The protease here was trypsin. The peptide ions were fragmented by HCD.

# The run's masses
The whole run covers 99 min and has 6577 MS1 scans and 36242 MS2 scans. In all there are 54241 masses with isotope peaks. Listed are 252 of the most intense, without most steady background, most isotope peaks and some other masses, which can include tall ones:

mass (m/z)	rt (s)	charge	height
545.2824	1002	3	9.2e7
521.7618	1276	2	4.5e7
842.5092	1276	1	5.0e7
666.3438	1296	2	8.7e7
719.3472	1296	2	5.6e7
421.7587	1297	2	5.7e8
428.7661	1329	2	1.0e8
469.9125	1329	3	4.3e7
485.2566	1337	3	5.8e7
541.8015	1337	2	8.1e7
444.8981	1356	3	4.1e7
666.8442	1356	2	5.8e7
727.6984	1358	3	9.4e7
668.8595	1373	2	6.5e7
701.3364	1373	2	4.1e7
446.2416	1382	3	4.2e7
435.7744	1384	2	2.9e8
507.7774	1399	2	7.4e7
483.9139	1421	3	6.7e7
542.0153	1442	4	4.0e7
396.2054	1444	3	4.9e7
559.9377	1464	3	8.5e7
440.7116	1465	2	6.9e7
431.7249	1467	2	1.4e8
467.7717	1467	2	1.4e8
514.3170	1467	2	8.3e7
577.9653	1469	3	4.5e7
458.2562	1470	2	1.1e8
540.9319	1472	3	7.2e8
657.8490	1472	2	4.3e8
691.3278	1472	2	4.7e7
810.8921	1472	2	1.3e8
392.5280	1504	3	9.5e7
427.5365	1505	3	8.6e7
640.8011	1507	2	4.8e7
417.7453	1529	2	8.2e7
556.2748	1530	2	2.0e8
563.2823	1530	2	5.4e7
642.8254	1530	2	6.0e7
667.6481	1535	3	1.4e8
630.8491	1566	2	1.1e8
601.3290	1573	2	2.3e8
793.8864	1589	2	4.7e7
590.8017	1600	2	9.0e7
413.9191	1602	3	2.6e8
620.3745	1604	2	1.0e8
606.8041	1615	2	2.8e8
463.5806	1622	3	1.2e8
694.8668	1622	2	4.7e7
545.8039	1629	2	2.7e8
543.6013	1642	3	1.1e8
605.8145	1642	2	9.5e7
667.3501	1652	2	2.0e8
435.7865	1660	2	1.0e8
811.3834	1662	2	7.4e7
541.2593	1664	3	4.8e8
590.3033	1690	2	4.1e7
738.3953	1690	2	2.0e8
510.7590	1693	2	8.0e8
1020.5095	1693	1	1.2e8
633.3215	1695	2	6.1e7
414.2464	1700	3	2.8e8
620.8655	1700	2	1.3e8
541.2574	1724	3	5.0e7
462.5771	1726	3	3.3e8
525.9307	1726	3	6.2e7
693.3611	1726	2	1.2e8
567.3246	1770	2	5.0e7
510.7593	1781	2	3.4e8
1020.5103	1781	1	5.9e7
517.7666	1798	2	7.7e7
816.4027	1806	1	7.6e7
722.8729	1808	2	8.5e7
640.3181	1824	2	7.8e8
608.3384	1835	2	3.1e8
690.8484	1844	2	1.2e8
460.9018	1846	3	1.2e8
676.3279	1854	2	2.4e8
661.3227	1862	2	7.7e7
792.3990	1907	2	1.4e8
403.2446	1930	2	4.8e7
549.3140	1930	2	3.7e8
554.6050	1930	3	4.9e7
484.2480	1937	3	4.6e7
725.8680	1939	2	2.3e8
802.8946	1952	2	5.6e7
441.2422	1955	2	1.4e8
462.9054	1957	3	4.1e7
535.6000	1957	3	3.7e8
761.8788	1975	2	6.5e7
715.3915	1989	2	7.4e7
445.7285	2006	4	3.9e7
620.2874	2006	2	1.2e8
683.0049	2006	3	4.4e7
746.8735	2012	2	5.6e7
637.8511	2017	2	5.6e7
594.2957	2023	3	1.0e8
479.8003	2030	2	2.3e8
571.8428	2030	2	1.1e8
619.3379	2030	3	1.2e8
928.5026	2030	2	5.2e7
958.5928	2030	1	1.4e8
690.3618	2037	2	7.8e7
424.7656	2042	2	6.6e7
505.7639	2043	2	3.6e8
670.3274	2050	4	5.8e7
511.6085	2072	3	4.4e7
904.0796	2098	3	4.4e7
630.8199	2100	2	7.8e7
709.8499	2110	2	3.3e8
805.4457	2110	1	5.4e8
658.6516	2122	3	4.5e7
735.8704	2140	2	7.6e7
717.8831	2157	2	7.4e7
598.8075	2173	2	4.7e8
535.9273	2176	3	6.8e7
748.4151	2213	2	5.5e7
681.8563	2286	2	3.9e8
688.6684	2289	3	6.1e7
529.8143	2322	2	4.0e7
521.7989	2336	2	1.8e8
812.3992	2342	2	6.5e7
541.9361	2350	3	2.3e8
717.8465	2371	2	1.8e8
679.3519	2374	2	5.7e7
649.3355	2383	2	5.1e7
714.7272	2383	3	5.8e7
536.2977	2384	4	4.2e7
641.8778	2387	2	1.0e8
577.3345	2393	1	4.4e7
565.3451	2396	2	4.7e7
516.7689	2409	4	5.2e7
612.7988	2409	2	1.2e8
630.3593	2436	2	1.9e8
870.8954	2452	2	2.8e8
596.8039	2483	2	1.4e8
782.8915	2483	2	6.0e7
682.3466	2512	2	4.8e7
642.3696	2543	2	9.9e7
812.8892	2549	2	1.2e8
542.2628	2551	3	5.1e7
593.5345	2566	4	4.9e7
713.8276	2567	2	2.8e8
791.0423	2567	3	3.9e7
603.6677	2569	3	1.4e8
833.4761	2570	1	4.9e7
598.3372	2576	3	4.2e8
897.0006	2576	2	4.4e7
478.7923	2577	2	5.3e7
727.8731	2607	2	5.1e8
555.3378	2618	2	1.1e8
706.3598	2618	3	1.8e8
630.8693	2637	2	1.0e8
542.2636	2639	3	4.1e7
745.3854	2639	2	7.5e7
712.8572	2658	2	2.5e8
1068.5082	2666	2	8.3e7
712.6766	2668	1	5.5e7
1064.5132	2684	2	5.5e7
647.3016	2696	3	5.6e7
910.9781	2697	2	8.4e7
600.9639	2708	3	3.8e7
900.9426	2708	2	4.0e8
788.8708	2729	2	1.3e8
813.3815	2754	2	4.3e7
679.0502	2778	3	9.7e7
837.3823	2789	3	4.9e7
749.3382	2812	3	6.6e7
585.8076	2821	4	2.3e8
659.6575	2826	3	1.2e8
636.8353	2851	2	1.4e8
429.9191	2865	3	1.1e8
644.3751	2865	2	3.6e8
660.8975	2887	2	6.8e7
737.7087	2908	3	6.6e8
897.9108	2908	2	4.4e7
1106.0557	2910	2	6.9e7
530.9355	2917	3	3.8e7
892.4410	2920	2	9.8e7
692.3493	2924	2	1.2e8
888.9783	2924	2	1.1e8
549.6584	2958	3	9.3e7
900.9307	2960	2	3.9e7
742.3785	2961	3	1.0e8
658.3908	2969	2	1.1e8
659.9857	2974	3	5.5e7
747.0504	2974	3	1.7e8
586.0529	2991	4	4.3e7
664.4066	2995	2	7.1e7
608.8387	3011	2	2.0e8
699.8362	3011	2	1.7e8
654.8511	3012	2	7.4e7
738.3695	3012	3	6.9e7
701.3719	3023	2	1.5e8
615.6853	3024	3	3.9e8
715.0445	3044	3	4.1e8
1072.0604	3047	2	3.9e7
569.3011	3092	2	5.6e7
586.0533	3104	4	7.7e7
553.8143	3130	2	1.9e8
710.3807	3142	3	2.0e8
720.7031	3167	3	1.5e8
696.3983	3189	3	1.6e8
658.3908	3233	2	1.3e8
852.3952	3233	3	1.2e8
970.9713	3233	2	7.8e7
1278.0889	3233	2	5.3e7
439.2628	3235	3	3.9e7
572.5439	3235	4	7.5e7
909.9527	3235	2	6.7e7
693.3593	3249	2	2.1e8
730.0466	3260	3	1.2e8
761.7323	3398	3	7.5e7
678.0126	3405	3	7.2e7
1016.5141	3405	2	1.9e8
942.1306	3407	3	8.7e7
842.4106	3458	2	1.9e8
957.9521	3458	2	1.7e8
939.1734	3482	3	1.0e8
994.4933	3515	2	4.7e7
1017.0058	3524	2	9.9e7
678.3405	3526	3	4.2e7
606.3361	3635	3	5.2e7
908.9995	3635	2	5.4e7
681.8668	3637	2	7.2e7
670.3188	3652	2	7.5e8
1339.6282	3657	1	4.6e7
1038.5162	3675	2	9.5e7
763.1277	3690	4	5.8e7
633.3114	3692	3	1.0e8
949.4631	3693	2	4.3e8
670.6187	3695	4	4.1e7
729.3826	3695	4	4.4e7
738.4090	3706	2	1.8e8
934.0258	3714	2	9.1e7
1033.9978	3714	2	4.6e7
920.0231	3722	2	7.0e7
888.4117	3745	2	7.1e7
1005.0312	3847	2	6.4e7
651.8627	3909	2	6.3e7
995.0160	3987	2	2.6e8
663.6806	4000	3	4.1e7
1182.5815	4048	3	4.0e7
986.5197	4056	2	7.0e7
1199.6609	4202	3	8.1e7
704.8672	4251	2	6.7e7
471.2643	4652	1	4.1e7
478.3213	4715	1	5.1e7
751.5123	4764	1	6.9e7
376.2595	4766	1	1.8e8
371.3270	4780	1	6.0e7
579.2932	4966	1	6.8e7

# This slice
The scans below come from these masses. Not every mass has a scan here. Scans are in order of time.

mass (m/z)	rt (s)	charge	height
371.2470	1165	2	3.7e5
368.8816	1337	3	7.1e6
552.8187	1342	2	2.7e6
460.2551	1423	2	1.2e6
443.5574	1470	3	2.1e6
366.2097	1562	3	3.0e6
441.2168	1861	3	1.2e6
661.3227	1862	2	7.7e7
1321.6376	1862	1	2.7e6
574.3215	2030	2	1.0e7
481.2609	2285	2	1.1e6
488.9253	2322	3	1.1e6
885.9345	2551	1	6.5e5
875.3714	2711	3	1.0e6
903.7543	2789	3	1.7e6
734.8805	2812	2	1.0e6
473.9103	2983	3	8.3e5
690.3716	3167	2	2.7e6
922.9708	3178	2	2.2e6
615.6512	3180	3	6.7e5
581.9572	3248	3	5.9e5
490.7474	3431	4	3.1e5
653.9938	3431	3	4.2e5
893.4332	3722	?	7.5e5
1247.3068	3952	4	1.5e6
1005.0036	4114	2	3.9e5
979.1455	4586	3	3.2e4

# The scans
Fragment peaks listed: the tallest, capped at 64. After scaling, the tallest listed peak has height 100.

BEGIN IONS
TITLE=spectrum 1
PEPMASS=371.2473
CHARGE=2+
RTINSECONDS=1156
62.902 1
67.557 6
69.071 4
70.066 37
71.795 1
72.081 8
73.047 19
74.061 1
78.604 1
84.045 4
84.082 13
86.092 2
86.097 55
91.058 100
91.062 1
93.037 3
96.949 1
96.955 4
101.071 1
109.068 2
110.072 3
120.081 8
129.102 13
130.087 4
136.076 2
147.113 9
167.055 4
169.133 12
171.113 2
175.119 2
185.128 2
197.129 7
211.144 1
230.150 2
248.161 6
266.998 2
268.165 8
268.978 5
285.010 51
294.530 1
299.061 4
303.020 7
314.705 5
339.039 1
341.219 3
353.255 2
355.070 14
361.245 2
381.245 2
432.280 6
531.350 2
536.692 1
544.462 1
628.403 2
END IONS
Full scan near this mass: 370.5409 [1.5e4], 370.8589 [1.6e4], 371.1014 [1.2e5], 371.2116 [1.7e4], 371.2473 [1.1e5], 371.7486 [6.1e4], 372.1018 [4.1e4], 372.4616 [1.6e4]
Annotation: 147.113 y1; 248.161 y2; 361.245 y3; 432.280 y4; 531.350 y5; 628.403 y6; 314.705 y6^2; 211.144 b2; 381.245 b4; 129.102 y1-18; 130.087 y1-17; 230.150 y2-18; 353.255 a4; 268.165 int(PVA); 70.066 immonium P; 72.081 immonium V; 74.061 immonium T; 84.082 immonium K-17; 86.097 immonium L/I
Candidates, best first:
- IPVALTK [99%]

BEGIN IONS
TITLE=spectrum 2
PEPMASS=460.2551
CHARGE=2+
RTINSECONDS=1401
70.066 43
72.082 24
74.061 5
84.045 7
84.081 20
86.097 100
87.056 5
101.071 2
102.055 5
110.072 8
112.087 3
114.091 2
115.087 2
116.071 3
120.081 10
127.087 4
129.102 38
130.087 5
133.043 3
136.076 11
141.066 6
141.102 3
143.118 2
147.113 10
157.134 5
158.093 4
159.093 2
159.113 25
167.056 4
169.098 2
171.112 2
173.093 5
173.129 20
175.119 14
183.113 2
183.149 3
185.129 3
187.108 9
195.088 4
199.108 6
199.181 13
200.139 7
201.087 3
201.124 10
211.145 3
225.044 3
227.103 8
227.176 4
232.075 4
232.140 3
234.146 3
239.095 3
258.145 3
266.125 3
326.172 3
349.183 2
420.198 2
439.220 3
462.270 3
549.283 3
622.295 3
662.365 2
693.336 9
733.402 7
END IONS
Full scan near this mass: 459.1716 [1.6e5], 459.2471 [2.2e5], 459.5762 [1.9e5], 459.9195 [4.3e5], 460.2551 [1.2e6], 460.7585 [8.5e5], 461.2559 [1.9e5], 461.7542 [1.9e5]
Annotation: 175.119 y1; 549.283 y4; 662.365 y5; 733.402 y6; 187.108 b2; 258.145 b3; 158.093 y1-17; 169.098 b2-18; 159.113 a2; 72.082 immonium V; 74.061 immonium T; 86.097 immonium L/I; 112.087 immonium R-17; 133.043 immonium C(cam)
Candidates, best first:
- SVALC[Carbamidomethyl]TLR [95%]

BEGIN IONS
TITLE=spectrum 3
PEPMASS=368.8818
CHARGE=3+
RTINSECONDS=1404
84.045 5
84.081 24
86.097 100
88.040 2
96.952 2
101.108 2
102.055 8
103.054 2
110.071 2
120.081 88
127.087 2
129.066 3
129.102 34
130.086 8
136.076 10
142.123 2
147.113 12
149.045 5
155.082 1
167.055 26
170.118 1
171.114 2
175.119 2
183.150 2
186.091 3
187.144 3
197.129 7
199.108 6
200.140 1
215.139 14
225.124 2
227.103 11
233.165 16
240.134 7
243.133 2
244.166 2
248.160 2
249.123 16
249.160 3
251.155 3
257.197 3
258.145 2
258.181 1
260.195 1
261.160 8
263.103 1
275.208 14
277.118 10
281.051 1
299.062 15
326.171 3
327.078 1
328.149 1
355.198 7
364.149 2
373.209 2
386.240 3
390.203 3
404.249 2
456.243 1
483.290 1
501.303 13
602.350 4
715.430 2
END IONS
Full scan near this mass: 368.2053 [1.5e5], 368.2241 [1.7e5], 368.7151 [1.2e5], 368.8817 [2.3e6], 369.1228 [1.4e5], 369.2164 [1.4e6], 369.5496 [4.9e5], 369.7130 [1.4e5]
Annotation: 147.113 y1; 275.208 y2; 404.249 y3; 501.303 y4; 251.155 y4^2; 602.350 y5; 715.430 y6; 261.160 b2; 390.203 b3; 129.102 y1-18; 130.086 y1-17; 257.197 y2-18; 258.181 y2-17; 386.240 y3-18; 483.290 y4-18; 233.165 a2; 171.114 int(TP-28); 187.144 int(IT-28); 197.129 int(IT-18); 199.108 int(TP); 215.139 int(IT); 225.124 int(EI-18); 227.103 int(PE); 240.134 int(EK-18); 243.133 int(EI); 249.123 int(FE-28); 258.145 int(EK); 277.118 int(FE); 328.149 int(TPE); 355.198 int(PEK); 456.243 int(TPEK); 84.045 immonium E-18; 84.081 immonium K-17; 86.097 immonium L/I; 101.108 immonium K; 102.055 immonium E; 120.081 immonium F
Candidates, best first:
- LFEITPEKK [99%]

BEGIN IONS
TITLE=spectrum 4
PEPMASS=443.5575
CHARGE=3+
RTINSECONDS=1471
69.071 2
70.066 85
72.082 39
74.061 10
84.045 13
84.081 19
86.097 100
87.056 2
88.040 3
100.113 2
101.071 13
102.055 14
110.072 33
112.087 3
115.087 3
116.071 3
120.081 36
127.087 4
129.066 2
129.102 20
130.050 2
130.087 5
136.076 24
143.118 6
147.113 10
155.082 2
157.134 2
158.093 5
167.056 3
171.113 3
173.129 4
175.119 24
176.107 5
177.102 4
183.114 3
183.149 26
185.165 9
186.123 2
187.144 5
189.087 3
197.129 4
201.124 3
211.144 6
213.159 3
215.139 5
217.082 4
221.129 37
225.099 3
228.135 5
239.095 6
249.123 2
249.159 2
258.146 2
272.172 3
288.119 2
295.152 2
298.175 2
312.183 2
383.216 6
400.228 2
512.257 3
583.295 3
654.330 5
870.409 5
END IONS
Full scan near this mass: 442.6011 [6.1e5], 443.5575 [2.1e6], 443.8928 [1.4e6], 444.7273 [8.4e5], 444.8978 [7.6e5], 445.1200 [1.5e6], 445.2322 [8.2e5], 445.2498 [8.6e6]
Annotation: 175.119 y1; 383.216 y3; 512.257 y4; 583.295 y5; 654.330 y6; 870.409 y8; 249.123 b2; 158.093 y1-17; 295.152 y2-17; 74.061 a1; 221.129 a2; 173.129 int(LS-28); 183.114 int(LS-18); 183.149 int(PL-28); 189.087 int(SE-28); 201.124 int(LS); 211.144 int(PL); 217.082 int(SE); 288.119 int(SEA); 298.175 int(PLS); 70.066 immonium P; 84.045 immonium E-18; 86.097 immonium L/I; 102.055 immonium E; 110.072 immonium H; 112.087 immonium R-17; 120.081 immonium F
Candidates, best first:
- TFPLSEAAEAHR [99%]

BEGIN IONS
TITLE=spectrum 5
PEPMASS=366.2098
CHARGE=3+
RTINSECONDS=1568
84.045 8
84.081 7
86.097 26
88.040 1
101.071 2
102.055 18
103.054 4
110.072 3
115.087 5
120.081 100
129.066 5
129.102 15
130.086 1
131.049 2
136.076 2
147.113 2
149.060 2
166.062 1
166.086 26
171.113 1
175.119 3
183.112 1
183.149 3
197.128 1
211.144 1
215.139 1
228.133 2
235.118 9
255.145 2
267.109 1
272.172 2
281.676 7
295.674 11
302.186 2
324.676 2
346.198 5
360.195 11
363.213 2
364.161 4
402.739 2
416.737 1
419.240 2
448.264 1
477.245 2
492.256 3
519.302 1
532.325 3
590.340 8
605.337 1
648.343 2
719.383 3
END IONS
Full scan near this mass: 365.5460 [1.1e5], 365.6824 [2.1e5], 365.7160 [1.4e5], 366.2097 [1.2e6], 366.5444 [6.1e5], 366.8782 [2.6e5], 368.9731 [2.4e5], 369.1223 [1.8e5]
Annotation: 166.086 y1; 129.066 b2; 228.133 b3; 590.340 b6; 295.674 b6^2; 719.383 b7; 360.195 b7^2; 416.737 b8^2; 101.071 a2; 235.118 int(PH); 267.109 int(HE); 363.213 int(KPH); 364.161 int(PHE); 477.245 int(PHEL); 492.256 int(KPHE); 84.045 immonium E-18; 84.081 immonium K-17; 86.097 immonium L/I; 102.055 immonium E; 110.072 immonium H; 120.081 immonium F
Candidates, best first:
- AGVKPHELVF [98%]

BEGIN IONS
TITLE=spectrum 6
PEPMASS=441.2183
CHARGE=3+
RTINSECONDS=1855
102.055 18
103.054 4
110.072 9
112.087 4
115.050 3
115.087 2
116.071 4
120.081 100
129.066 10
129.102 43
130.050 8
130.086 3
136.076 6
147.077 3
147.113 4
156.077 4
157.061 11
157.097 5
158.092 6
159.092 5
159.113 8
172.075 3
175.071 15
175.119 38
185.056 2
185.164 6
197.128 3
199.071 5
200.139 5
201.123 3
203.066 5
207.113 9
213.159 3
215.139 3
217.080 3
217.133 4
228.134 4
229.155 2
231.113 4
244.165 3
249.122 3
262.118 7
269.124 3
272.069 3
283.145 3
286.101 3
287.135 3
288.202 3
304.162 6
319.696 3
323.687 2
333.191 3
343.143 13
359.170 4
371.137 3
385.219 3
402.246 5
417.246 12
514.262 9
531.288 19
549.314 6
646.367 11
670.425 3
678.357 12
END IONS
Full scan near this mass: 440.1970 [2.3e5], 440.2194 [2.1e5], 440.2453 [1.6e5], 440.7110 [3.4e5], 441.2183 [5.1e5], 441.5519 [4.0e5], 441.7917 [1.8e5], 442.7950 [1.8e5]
Annotation: 175.119 y1; 288.202 y2; 402.246 y3; 549.314 y4; 646.367 y5; 323.687 y5^2; 157.097 b2; 158.092 y1-17; 385.219 y3-17; 129.102 a2; 147.077 int(SS-28); 157.061 int(SS-18); 175.071 int(SS); 199.071 int(SE-18); 200.139 int(NL-28); 217.080 int(SE); 228.134 int(NL); 262.118 int(FN); 359.170 int(PFN); 102.055 immonium E; 112.087 immonium R-17; 120.081 immonium F
Candidates, best first:
- GVSSESEPFNLR [98%]

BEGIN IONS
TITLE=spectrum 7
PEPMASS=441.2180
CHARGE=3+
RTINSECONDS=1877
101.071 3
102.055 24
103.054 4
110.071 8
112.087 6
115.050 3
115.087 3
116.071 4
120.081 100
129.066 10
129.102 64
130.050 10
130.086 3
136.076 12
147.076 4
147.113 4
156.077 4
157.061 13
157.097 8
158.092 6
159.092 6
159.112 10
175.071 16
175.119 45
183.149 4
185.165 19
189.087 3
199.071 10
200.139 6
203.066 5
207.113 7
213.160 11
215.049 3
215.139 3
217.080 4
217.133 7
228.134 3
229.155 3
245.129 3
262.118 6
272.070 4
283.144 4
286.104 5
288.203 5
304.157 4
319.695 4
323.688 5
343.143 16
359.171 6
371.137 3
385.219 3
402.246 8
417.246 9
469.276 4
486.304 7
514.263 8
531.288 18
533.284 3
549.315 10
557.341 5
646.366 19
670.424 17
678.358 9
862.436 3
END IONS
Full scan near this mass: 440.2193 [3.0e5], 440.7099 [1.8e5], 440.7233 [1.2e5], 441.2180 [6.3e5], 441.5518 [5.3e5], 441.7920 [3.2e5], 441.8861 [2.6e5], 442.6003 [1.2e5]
Same precursor as scan 6 and at about the same time. Recurring here: scan 6's b2, y1, y2, y3, y4, y5 and y5^2.
Annotation: 175.119 y1; 288.203 y2; 402.246 y3; 549.315 y4; 646.366 y5; 323.688 y5^2; 862.436 y7; 157.097 b2; 158.092 y1-17; 385.219 y3-17; 129.102 a2; 147.076 int(SS-28); 157.061 int(SS-18); 175.071 int(SS); 189.087 int(SE-28); 199.071 int(SE-18); 200.139 int(NL-28); 217.080 int(SE); 217.133 int(PF-28); 228.134 int(NL); 245.129 int(PF); 262.118 int(FN); 359.171 int(PFN); 102.055 immonium E; 112.087 immonium R-17; 120.081 immonium F
Candidates, best first:
- GVSSESEPFNLR [99%]

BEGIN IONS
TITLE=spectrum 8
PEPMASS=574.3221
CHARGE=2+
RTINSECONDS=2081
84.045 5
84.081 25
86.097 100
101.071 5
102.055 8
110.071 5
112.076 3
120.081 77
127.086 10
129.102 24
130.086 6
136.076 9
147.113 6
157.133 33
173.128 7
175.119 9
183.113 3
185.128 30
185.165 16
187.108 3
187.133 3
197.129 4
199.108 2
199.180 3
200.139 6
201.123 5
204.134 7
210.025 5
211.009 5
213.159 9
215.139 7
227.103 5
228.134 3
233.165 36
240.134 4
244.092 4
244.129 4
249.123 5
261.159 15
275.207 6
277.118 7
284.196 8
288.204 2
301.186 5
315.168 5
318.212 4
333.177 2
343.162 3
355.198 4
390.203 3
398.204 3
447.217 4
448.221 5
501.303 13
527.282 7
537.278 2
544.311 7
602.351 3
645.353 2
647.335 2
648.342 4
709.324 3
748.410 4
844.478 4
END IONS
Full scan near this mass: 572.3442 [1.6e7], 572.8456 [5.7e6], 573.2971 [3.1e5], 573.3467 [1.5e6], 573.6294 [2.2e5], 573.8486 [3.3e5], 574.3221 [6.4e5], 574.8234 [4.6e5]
Compared with scan 3, this peptide measures about 43.01 Da heavier. Recurring here: scan 3's b2, b3 and y1. Shifted by that mass: that scan's y2 to 318.212, y4 to 544.311, y5 to 645.353.
Annotation: 147.113 y1; 318.212 y2; 544.311 y4; 645.353 y5; 261.159 b2; 390.203 b3; 129.102 y1-18; 130.086 y1-17; 301.186 y2-17; 527.282 y4-17; 233.165 a2; 197.129 int(IT-18); 199.108 int(TP); 215.139 int(IT); 227.103 int(PE); 249.123 int(FE-28); 277.118 int(FE); 398.204 int(PEK[Carbamyl]); 84.045 immonium E-18; 84.081 immonium K-17; 86.097 immonium L/I; 102.055 immonium E; 120.081 immonium F
Candidates, best first:
- LFEITPEK[Carbamyl]K [55%]
- another sequence or form [45%]

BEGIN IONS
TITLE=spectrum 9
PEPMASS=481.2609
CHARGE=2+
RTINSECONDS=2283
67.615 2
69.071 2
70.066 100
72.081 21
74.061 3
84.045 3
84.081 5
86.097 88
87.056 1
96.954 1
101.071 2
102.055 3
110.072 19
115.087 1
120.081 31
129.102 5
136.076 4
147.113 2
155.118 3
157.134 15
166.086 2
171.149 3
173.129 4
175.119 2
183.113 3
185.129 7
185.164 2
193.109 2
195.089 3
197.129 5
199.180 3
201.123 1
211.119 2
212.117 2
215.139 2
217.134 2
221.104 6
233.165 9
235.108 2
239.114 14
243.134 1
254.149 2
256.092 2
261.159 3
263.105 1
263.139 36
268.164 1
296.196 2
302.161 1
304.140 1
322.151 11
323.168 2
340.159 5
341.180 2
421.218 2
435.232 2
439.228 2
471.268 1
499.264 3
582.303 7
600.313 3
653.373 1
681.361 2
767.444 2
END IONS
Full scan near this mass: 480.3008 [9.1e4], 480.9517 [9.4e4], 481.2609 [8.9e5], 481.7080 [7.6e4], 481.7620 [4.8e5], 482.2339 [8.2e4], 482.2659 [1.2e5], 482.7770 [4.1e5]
Annotation: 166.086 y1; 263.139 y2; 261.159 b2; 499.264 b4; 600.313 b5; 582.303 b5-18; 233.165 a2; 471.268 a4; 173.129 int(TV-28); 183.113 int(TV-18); 197.129 int(VP); 201.123 int(TV); 211.119 int(TH-28); 215.139 int(IT); 221.104 int(TH-18); 239.114 int(TH); 322.151 int(THT-18); 340.159 int(THT); 435.232 int(HTVP); 439.228 int(THTV); 70.066 immonium P; 72.081 immonium V; 74.061 immonium T; 86.097 immonium L/I; 110.072 immonium H; 120.081 immonium F
Candidates, best first:
- FITHTVPF [45%]
- another sequence or form [55%]

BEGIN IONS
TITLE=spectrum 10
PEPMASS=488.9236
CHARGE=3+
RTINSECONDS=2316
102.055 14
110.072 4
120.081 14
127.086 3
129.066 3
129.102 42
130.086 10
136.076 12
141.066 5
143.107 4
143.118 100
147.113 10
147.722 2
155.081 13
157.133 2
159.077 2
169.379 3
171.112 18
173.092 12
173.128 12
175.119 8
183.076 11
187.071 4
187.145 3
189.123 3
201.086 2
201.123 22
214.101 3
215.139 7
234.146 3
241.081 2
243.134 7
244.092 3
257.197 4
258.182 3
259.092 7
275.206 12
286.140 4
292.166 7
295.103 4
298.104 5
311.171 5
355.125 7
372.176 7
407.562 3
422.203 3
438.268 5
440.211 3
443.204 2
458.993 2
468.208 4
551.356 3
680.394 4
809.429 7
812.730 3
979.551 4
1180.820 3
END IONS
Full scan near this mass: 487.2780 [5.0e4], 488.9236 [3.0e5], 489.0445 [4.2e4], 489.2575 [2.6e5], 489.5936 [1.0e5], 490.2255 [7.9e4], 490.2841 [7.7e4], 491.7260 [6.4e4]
Annotation: 147.113 y1; 275.206 y2; 438.268 y3; 551.356 y4; 680.394 y5; 809.429 y6; 979.551 y8; 171.112 b2; 129.102 y1-18; 130.086 y1-17; 257.197 y2-18; 258.182 y2-17; 468.208 b5-18; 143.118 a2; 159.077 int(AD-28); 173.092 int(EA-28); 183.076 int(EA-18); 187.071 int(AD); 201.086 int(EA); 215.139 int(IE-28); 241.081 int(EE-18); 243.134 int(IE); 244.092 int(ADG); 259.092 int(EE); 286.140 int(DGI); 292.166 int(YK); 372.176 int(IEE); 102.055 immonium E; 136.076 immonium Y
Candidates, best first:
- GIEADGIEELYKK [50%]
- GIEADGLEELYKK [50%]

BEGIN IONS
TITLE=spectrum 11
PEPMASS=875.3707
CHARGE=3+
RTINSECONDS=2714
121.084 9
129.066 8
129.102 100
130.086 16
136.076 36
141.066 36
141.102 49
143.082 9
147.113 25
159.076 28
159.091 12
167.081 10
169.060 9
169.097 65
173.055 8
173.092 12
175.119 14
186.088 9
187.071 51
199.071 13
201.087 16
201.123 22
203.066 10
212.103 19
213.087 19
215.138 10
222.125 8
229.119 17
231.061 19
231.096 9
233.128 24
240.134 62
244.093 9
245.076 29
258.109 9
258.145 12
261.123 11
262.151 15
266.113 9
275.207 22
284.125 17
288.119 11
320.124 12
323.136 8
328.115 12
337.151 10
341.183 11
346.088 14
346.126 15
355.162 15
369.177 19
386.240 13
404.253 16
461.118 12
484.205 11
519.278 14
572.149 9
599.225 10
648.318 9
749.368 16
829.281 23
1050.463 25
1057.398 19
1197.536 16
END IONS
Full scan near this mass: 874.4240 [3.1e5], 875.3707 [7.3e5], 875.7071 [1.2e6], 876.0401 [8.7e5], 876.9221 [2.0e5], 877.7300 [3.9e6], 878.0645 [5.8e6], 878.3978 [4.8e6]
Annotation: 147.113 y1; 275.207 y2; 404.253 y3; 519.278 y4; 648.318 y5; 749.368 y6; 1050.463 y9; 1197.536 y10; 187.071 b2; 258.109 b3; 355.162 b4; 129.102 y1-18; 130.086 y1-17; 386.240 y3-18; 169.060 b2-18; 337.151 b4-18; 159.076 a2; 240.134 int(APA); 284.125 int(DAP); 320.124 int(FGD); 328.115 int(DET-18); 346.088 int(DDD); 346.126 int(DET); 369.177 int(PAAE); 461.118 int(DDDD); 484.205 int(PAAED)
Candidates, best first:
- ADAPAAEDDDDLDLFGDETEDEKK [90%]

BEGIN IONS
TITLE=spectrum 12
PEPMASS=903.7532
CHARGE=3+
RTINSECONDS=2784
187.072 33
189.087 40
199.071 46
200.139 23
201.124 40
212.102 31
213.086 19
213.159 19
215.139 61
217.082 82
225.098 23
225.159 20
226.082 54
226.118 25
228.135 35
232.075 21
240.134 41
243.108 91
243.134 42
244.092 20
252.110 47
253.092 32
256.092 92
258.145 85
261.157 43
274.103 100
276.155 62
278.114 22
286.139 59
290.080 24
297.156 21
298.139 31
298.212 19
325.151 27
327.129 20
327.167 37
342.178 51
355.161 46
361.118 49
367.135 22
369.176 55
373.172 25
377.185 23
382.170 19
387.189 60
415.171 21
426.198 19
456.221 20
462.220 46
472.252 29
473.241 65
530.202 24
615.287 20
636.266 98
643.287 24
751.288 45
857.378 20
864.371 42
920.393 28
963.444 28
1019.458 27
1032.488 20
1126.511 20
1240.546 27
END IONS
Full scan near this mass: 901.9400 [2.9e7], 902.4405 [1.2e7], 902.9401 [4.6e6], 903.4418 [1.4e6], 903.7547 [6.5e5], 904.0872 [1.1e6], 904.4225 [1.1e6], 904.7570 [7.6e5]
Annotation: 276.155 y2; 462.220 y4; 636.266 y5; 751.288 y6; 864.371 y7; 963.444 y8; 1126.511 y9; 1240.546 y10; 286.139 b3; 387.189 b4; 369.176 b4-18; 258.145 a3; 228.135 int(GLG); 256.092 int(GDT-18); 274.103 int(GDT); 342.178 int(VNQ); 361.118 int(C[Propionamide]GE); 367.135 int(DHN); 373.172 int(GDTV); 415.171 int(HNY); 530.202 int(YDHN)
Candidates, best first:
- IGDTVNQVGLGYDHNYVLDC[Propionamide]GEEK [40%]
- another sequence or form [60%]

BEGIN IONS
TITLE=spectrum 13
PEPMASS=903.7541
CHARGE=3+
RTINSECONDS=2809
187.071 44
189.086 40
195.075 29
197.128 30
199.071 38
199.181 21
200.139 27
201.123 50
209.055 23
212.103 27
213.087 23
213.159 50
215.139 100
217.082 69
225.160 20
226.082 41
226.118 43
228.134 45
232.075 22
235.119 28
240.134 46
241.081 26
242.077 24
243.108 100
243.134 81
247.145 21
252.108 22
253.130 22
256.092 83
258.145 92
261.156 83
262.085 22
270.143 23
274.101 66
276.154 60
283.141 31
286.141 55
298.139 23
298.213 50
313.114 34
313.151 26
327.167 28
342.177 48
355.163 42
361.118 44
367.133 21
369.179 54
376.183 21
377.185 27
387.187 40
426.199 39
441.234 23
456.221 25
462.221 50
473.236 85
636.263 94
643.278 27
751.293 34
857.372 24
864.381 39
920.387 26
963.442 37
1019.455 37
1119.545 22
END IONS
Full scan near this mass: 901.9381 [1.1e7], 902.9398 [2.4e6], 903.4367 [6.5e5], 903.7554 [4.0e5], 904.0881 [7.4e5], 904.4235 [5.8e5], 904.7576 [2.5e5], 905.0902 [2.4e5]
Annotation: 276.154 y2; 462.221 y4; 636.263 y5; 751.293 y6; 864.381 y7; 963.442 y8; 286.141 b3; 387.187 b4; 369.179 b4-18; 258.145 a3; 228.134 int(GLG); 256.092 int(GDT-18); 274.101 int(GDT); 342.177 int(VNQ); 361.118 int(C[Propionamide]GE); 367.133 int(DHN); 377.185 int(NYV)
Candidates, best first:
- IGDTVNQVGLGYDHNYVLDC[Propionamide]GEEK [40%]
- another sequence or form [60%]

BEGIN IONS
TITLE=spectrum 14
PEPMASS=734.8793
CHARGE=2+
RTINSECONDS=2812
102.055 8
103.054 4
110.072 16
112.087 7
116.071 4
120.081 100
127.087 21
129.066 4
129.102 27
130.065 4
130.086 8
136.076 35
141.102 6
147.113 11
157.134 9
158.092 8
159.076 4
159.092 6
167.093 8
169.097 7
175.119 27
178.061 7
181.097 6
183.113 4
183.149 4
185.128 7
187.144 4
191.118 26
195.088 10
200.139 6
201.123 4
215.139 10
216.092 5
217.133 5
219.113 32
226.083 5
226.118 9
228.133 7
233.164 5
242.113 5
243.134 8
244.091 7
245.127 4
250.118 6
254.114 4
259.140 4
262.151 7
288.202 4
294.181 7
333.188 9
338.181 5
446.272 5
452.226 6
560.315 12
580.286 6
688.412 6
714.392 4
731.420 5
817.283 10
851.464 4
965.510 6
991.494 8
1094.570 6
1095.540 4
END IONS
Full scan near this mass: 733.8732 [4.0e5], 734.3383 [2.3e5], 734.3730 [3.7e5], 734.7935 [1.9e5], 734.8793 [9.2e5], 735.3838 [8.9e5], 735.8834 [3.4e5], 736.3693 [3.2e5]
Annotation: nothing assigned
Candidates, best first: not identified

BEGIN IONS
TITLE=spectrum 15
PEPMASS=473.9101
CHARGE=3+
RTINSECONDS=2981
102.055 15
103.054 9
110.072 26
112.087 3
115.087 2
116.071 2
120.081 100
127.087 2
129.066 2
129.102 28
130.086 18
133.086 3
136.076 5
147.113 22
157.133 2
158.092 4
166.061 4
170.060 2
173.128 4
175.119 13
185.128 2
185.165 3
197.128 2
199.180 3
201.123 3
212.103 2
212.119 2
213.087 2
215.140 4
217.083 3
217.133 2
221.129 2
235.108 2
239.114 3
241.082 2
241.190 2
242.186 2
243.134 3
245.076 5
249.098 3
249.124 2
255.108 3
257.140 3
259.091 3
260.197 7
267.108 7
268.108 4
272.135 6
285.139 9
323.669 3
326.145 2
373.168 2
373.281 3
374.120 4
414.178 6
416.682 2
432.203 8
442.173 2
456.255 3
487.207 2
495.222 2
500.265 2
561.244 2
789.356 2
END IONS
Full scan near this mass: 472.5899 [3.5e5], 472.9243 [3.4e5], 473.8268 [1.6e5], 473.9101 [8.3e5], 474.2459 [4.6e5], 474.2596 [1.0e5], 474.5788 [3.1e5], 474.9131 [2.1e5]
Annotation: 147.113 y1; 260.197 y2; 373.281 y3; 432.203 b3; 561.244 b4; 789.356 b6; 129.102 y1-18; 130.086 y1-17; 242.186 y2-18; 215.140 int(EL-28); 217.083 int(DE-28); 239.114 int(HE-28); 241.082 int(EE-18); 243.134 int(EL); 245.076 int(DE); 249.098 int(HE-18); 259.091 int(EE); 267.108 int(HE); 374.120 int(DEE); 414.178 int(FHE); 487.207 int(ELDE); 495.222 int(HELD); 102.055 immonium E; 110.072 immonium H; 120.081 immonium F
Candidates, best first:
- FFHELDEELLK [98%]

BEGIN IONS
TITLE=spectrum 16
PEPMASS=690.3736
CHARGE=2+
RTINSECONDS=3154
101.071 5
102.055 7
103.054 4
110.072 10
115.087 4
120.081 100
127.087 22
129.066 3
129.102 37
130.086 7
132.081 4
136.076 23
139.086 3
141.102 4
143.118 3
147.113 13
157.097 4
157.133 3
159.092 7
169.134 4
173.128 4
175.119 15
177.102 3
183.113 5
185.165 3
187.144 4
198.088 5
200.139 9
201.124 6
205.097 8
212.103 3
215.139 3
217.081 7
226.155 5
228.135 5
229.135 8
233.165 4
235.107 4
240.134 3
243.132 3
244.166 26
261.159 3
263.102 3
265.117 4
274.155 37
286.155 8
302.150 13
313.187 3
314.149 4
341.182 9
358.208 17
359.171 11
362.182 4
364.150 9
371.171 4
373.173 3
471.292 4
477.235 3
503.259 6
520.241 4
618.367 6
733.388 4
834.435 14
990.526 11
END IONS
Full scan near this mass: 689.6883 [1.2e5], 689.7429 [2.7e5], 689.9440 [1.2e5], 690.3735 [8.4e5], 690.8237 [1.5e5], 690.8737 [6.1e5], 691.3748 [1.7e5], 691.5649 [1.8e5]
Annotation: 147.113 y1; 244.166 y2; 358.208 y3; 471.292 y4; 618.367 y5; 733.388 y6; 834.435 y7; 990.526 y9; 129.102 y1-18; 130.086 y1-17; 226.155 y2-18; 341.182 y3-17; 503.259 b9-17^2; 364.150 int(TDF); 373.173 int(GVTD); 477.235 int(TDFI); 120.081 immonium F
Candidates, best first:
- KNFGVTDFINPK [90%]

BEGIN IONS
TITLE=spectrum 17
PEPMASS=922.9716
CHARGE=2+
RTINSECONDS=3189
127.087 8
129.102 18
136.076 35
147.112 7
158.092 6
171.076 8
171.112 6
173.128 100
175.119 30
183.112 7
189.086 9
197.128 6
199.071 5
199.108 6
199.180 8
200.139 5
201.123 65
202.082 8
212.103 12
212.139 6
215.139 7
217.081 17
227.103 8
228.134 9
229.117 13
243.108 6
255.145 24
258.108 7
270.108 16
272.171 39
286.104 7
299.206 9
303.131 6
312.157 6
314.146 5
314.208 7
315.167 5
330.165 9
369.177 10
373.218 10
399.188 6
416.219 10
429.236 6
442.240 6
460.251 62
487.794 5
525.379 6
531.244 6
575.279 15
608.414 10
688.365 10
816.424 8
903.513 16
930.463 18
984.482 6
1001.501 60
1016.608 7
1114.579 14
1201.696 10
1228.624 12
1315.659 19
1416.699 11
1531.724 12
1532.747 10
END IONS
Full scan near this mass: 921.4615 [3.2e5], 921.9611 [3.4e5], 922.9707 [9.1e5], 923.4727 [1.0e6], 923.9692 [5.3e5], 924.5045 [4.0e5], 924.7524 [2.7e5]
Annotation: 175.119 y1; 272.171 y2; 373.218 y3; 460.251 y4; 575.279 y5; 688.365 y6; 816.424 y7; 930.463 y8; 1001.501 y9; 1114.579 y10; 1228.624 y11; 1315.659 y12; 1416.699 y13; 1531.724 y14; 201.123 b2; 314.208 b3; 429.236 b4; 158.092 y1-17; 255.145 y2-17; 442.240 y4-18; 984.482 y9-17; 183.112 b2-18; 173.128 a2; 171.076 int(TS-18); 171.112 int(TP-28); 189.086 int(TS); 199.071 int(DT-18); 199.108 int(TP); 200.139 int(NI-28); 202.082 int(SN); 217.081 int(DT); 228.134 int(NI); 229.117 int(LD); 243.108 int(NQ); 303.131 int(TSN); 312.157 int(LDT-18); 314.146 int(ANQ); 315.167 int(SNI); 330.165 int(LDT)
Candidates, best first:
- SLLDTSNIANQLDSTPR [99%]

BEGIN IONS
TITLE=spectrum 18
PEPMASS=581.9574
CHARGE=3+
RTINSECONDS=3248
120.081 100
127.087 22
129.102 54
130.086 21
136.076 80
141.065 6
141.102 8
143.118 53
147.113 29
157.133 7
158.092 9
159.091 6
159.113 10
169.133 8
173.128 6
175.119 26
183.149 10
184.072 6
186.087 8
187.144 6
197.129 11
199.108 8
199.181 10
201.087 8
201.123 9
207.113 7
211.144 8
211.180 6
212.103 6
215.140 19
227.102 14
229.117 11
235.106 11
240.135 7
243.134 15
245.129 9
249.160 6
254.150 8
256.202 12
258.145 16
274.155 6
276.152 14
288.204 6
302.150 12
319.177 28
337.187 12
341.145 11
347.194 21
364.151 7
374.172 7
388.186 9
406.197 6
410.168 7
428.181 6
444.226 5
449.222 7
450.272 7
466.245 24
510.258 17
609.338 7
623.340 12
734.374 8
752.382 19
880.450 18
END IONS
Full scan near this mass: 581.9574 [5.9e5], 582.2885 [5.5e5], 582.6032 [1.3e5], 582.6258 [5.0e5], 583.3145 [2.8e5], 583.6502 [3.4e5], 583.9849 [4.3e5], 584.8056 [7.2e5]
Annotation: 147.113 y1; 276.152 y2; 347.194 y3; 510.258 y4; 623.340 y5; 752.382 y6; 319.177 b2; 466.245 b3; 129.102 y1-18; 130.086 y1-17; 258.145 y2-18; 734.374 y6-18; 302.150 b2-17; 449.222 b3-17; 199.108 int(PE-28); 201.087 int(AE); 201.123 int(VE-28); 207.113 int(YA-28); 215.140 int(EL-28); 227.102 int(PE); 229.117 int(VE); 235.106 int(YA); 243.134 int(EL); 245.129 int(FP); 341.145 int(PEN); 364.151 int(YAE); 374.172 int(FPE); 388.186 int(ELY-18); 406.197 int(ELY); 120.081 immonium F; 136.076 immonium Y
Candidates, best first:
- FK[Carbamyl]FPENSVELYAEK [75%]
- [Carbamyl]-FKFPENSVELYAEK [15%]

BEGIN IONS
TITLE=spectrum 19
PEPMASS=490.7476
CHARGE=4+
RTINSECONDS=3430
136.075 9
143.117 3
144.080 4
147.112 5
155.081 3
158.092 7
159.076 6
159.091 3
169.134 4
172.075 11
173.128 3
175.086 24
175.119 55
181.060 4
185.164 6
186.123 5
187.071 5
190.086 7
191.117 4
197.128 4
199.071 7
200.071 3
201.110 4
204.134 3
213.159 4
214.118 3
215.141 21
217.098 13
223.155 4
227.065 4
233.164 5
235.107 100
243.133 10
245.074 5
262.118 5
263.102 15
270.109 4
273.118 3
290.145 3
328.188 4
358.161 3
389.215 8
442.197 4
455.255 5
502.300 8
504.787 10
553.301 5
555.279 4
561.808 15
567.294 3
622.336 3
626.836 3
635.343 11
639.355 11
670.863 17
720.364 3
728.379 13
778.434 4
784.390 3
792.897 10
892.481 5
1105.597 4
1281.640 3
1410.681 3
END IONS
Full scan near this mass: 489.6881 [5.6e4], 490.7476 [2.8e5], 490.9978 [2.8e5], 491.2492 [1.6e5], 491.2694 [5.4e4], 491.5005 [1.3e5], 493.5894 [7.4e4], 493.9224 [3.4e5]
Annotation: 175.119 y1; 290.145 y2; 389.215 y3; 502.300 y4; 639.355 y5; 455.255 y7^2; 504.787 y8^2; 561.808 y9^2; 635.343 y10^2; 670.863 y11^2; 728.379 y12^2; 792.897 y13^2; 263.102 b2; 158.092 y1-17; 273.118 y2-17; 622.336 y5-17; 778.434 y6-17; 892.481 y7-17; 1105.597 y9-17; 553.301 y9-17^2; 626.836 y10-17^2; 784.390 y13-17^2; 235.107 a2; 159.076 int(DA-28); 185.164 int(IV-28); 186.123 int(NV-28); 187.071 int(DA); 213.159 int(IV); 214.118 int(NV); 215.141 int(LE-28); 227.065 int(ED-18); 243.133 int(LE); 245.074 int(ED); 262.118 int(FN); 328.188 int(IVD); 358.161 int(LED)
Candidates, best first:
- DFLEDAFNVNRHIVDR [99%]

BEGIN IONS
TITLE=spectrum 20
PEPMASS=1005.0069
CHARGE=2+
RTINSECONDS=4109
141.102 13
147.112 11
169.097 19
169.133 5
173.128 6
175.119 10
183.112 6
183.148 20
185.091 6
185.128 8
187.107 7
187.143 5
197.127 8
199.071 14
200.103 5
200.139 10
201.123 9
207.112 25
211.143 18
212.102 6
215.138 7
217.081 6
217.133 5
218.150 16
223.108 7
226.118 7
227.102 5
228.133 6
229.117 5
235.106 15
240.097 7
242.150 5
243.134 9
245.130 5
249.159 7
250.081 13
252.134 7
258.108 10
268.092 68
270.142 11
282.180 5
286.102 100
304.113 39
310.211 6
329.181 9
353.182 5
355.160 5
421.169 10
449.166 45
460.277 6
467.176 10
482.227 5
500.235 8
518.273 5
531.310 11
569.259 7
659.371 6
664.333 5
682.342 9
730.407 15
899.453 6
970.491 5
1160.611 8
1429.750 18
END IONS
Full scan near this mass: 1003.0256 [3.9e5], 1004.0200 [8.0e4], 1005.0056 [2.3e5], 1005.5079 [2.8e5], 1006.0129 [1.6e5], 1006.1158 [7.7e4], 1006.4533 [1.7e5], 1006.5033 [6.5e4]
Annotation: 147.112 y1; 218.150 y2; 460.277 y4; 531.310 y5; 659.371 y6; 730.407 y7; 1160.611 y11; 1429.750 y14; 217.081 b2; 304.113 b3; 467.176 b4; 200.139 y2-18; 201.123 y2-17; 329.181 y3-18; 199.071 b2-18; 286.102 b3-18; 449.166 b4-18; 141.102 int(PA-28); 169.097 int(PA); 183.148 int(LP-28); 185.128 int(IA); 200.103 int(AQ); 211.143 int(LP); 215.138 int(LE-28); 243.134 int(LE); 252.134 int(PAT-18); 270.142 int(PAT); 282.180 int(LPA); 500.235 int(PATTE)
Candidates, best first:
- [Acetyl]-SSSYLPATTESIAQALEAK [99%]

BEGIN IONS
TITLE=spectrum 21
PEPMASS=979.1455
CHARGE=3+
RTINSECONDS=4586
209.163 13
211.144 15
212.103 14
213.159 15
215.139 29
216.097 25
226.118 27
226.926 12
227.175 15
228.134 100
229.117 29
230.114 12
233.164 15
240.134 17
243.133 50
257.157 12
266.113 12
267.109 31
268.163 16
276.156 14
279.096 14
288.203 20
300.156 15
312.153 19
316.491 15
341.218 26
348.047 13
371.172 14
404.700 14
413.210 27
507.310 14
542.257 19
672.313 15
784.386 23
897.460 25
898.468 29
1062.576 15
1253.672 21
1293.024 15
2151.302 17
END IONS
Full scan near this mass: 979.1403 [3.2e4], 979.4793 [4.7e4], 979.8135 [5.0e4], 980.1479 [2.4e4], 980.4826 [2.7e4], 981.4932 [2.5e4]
Annotation: nothing assigned
Candidates, best first: unassigned

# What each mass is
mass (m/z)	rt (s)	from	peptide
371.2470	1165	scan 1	IPVALTK
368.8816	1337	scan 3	LFEITPEKK
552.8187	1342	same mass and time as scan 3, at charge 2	LFEITPEKK
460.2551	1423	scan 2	SVALC[Carbamidomethyl]TLR
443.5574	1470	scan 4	TFPLSEAAEAHR
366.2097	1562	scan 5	AGVKPHELVF
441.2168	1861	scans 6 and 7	GVSSESEPFNLR
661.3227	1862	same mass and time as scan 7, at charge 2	GVSSESEPFNLR
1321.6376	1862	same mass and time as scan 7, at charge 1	GVSSESEPFNLR
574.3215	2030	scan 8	LFEITPEK[Carbamyl]K (uncertain)
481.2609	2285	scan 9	FITHTVPF (only a guess)
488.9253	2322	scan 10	GIEADGIEELYKK (I or L uncertain)
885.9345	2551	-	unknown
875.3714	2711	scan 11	ADAPAAEDDDDLDLFGDETEDEKK
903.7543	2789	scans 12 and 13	IGDTVNQVGLGYDHNYVLDC[Propionamide]GEEK (only a guess)
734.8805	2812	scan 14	unknown
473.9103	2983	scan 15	FFHELDEELLK
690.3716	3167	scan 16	KNFGVTDFINPK
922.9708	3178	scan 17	SLLDTSNIANQLDSTPR
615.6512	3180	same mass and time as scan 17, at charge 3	SLLDTSNIANQLDSTPR
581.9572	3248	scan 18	FK[Carbamyl]FPENSVELYAEK (site uncertain)
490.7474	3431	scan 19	DFLEDAFNVNRHIVDR
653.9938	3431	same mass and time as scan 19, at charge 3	DFLEDAFNVNRHIVDR
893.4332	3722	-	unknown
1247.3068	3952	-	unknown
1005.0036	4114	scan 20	[Acetyl]-SSSYLPATTESIAQALEAK
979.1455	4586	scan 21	unknown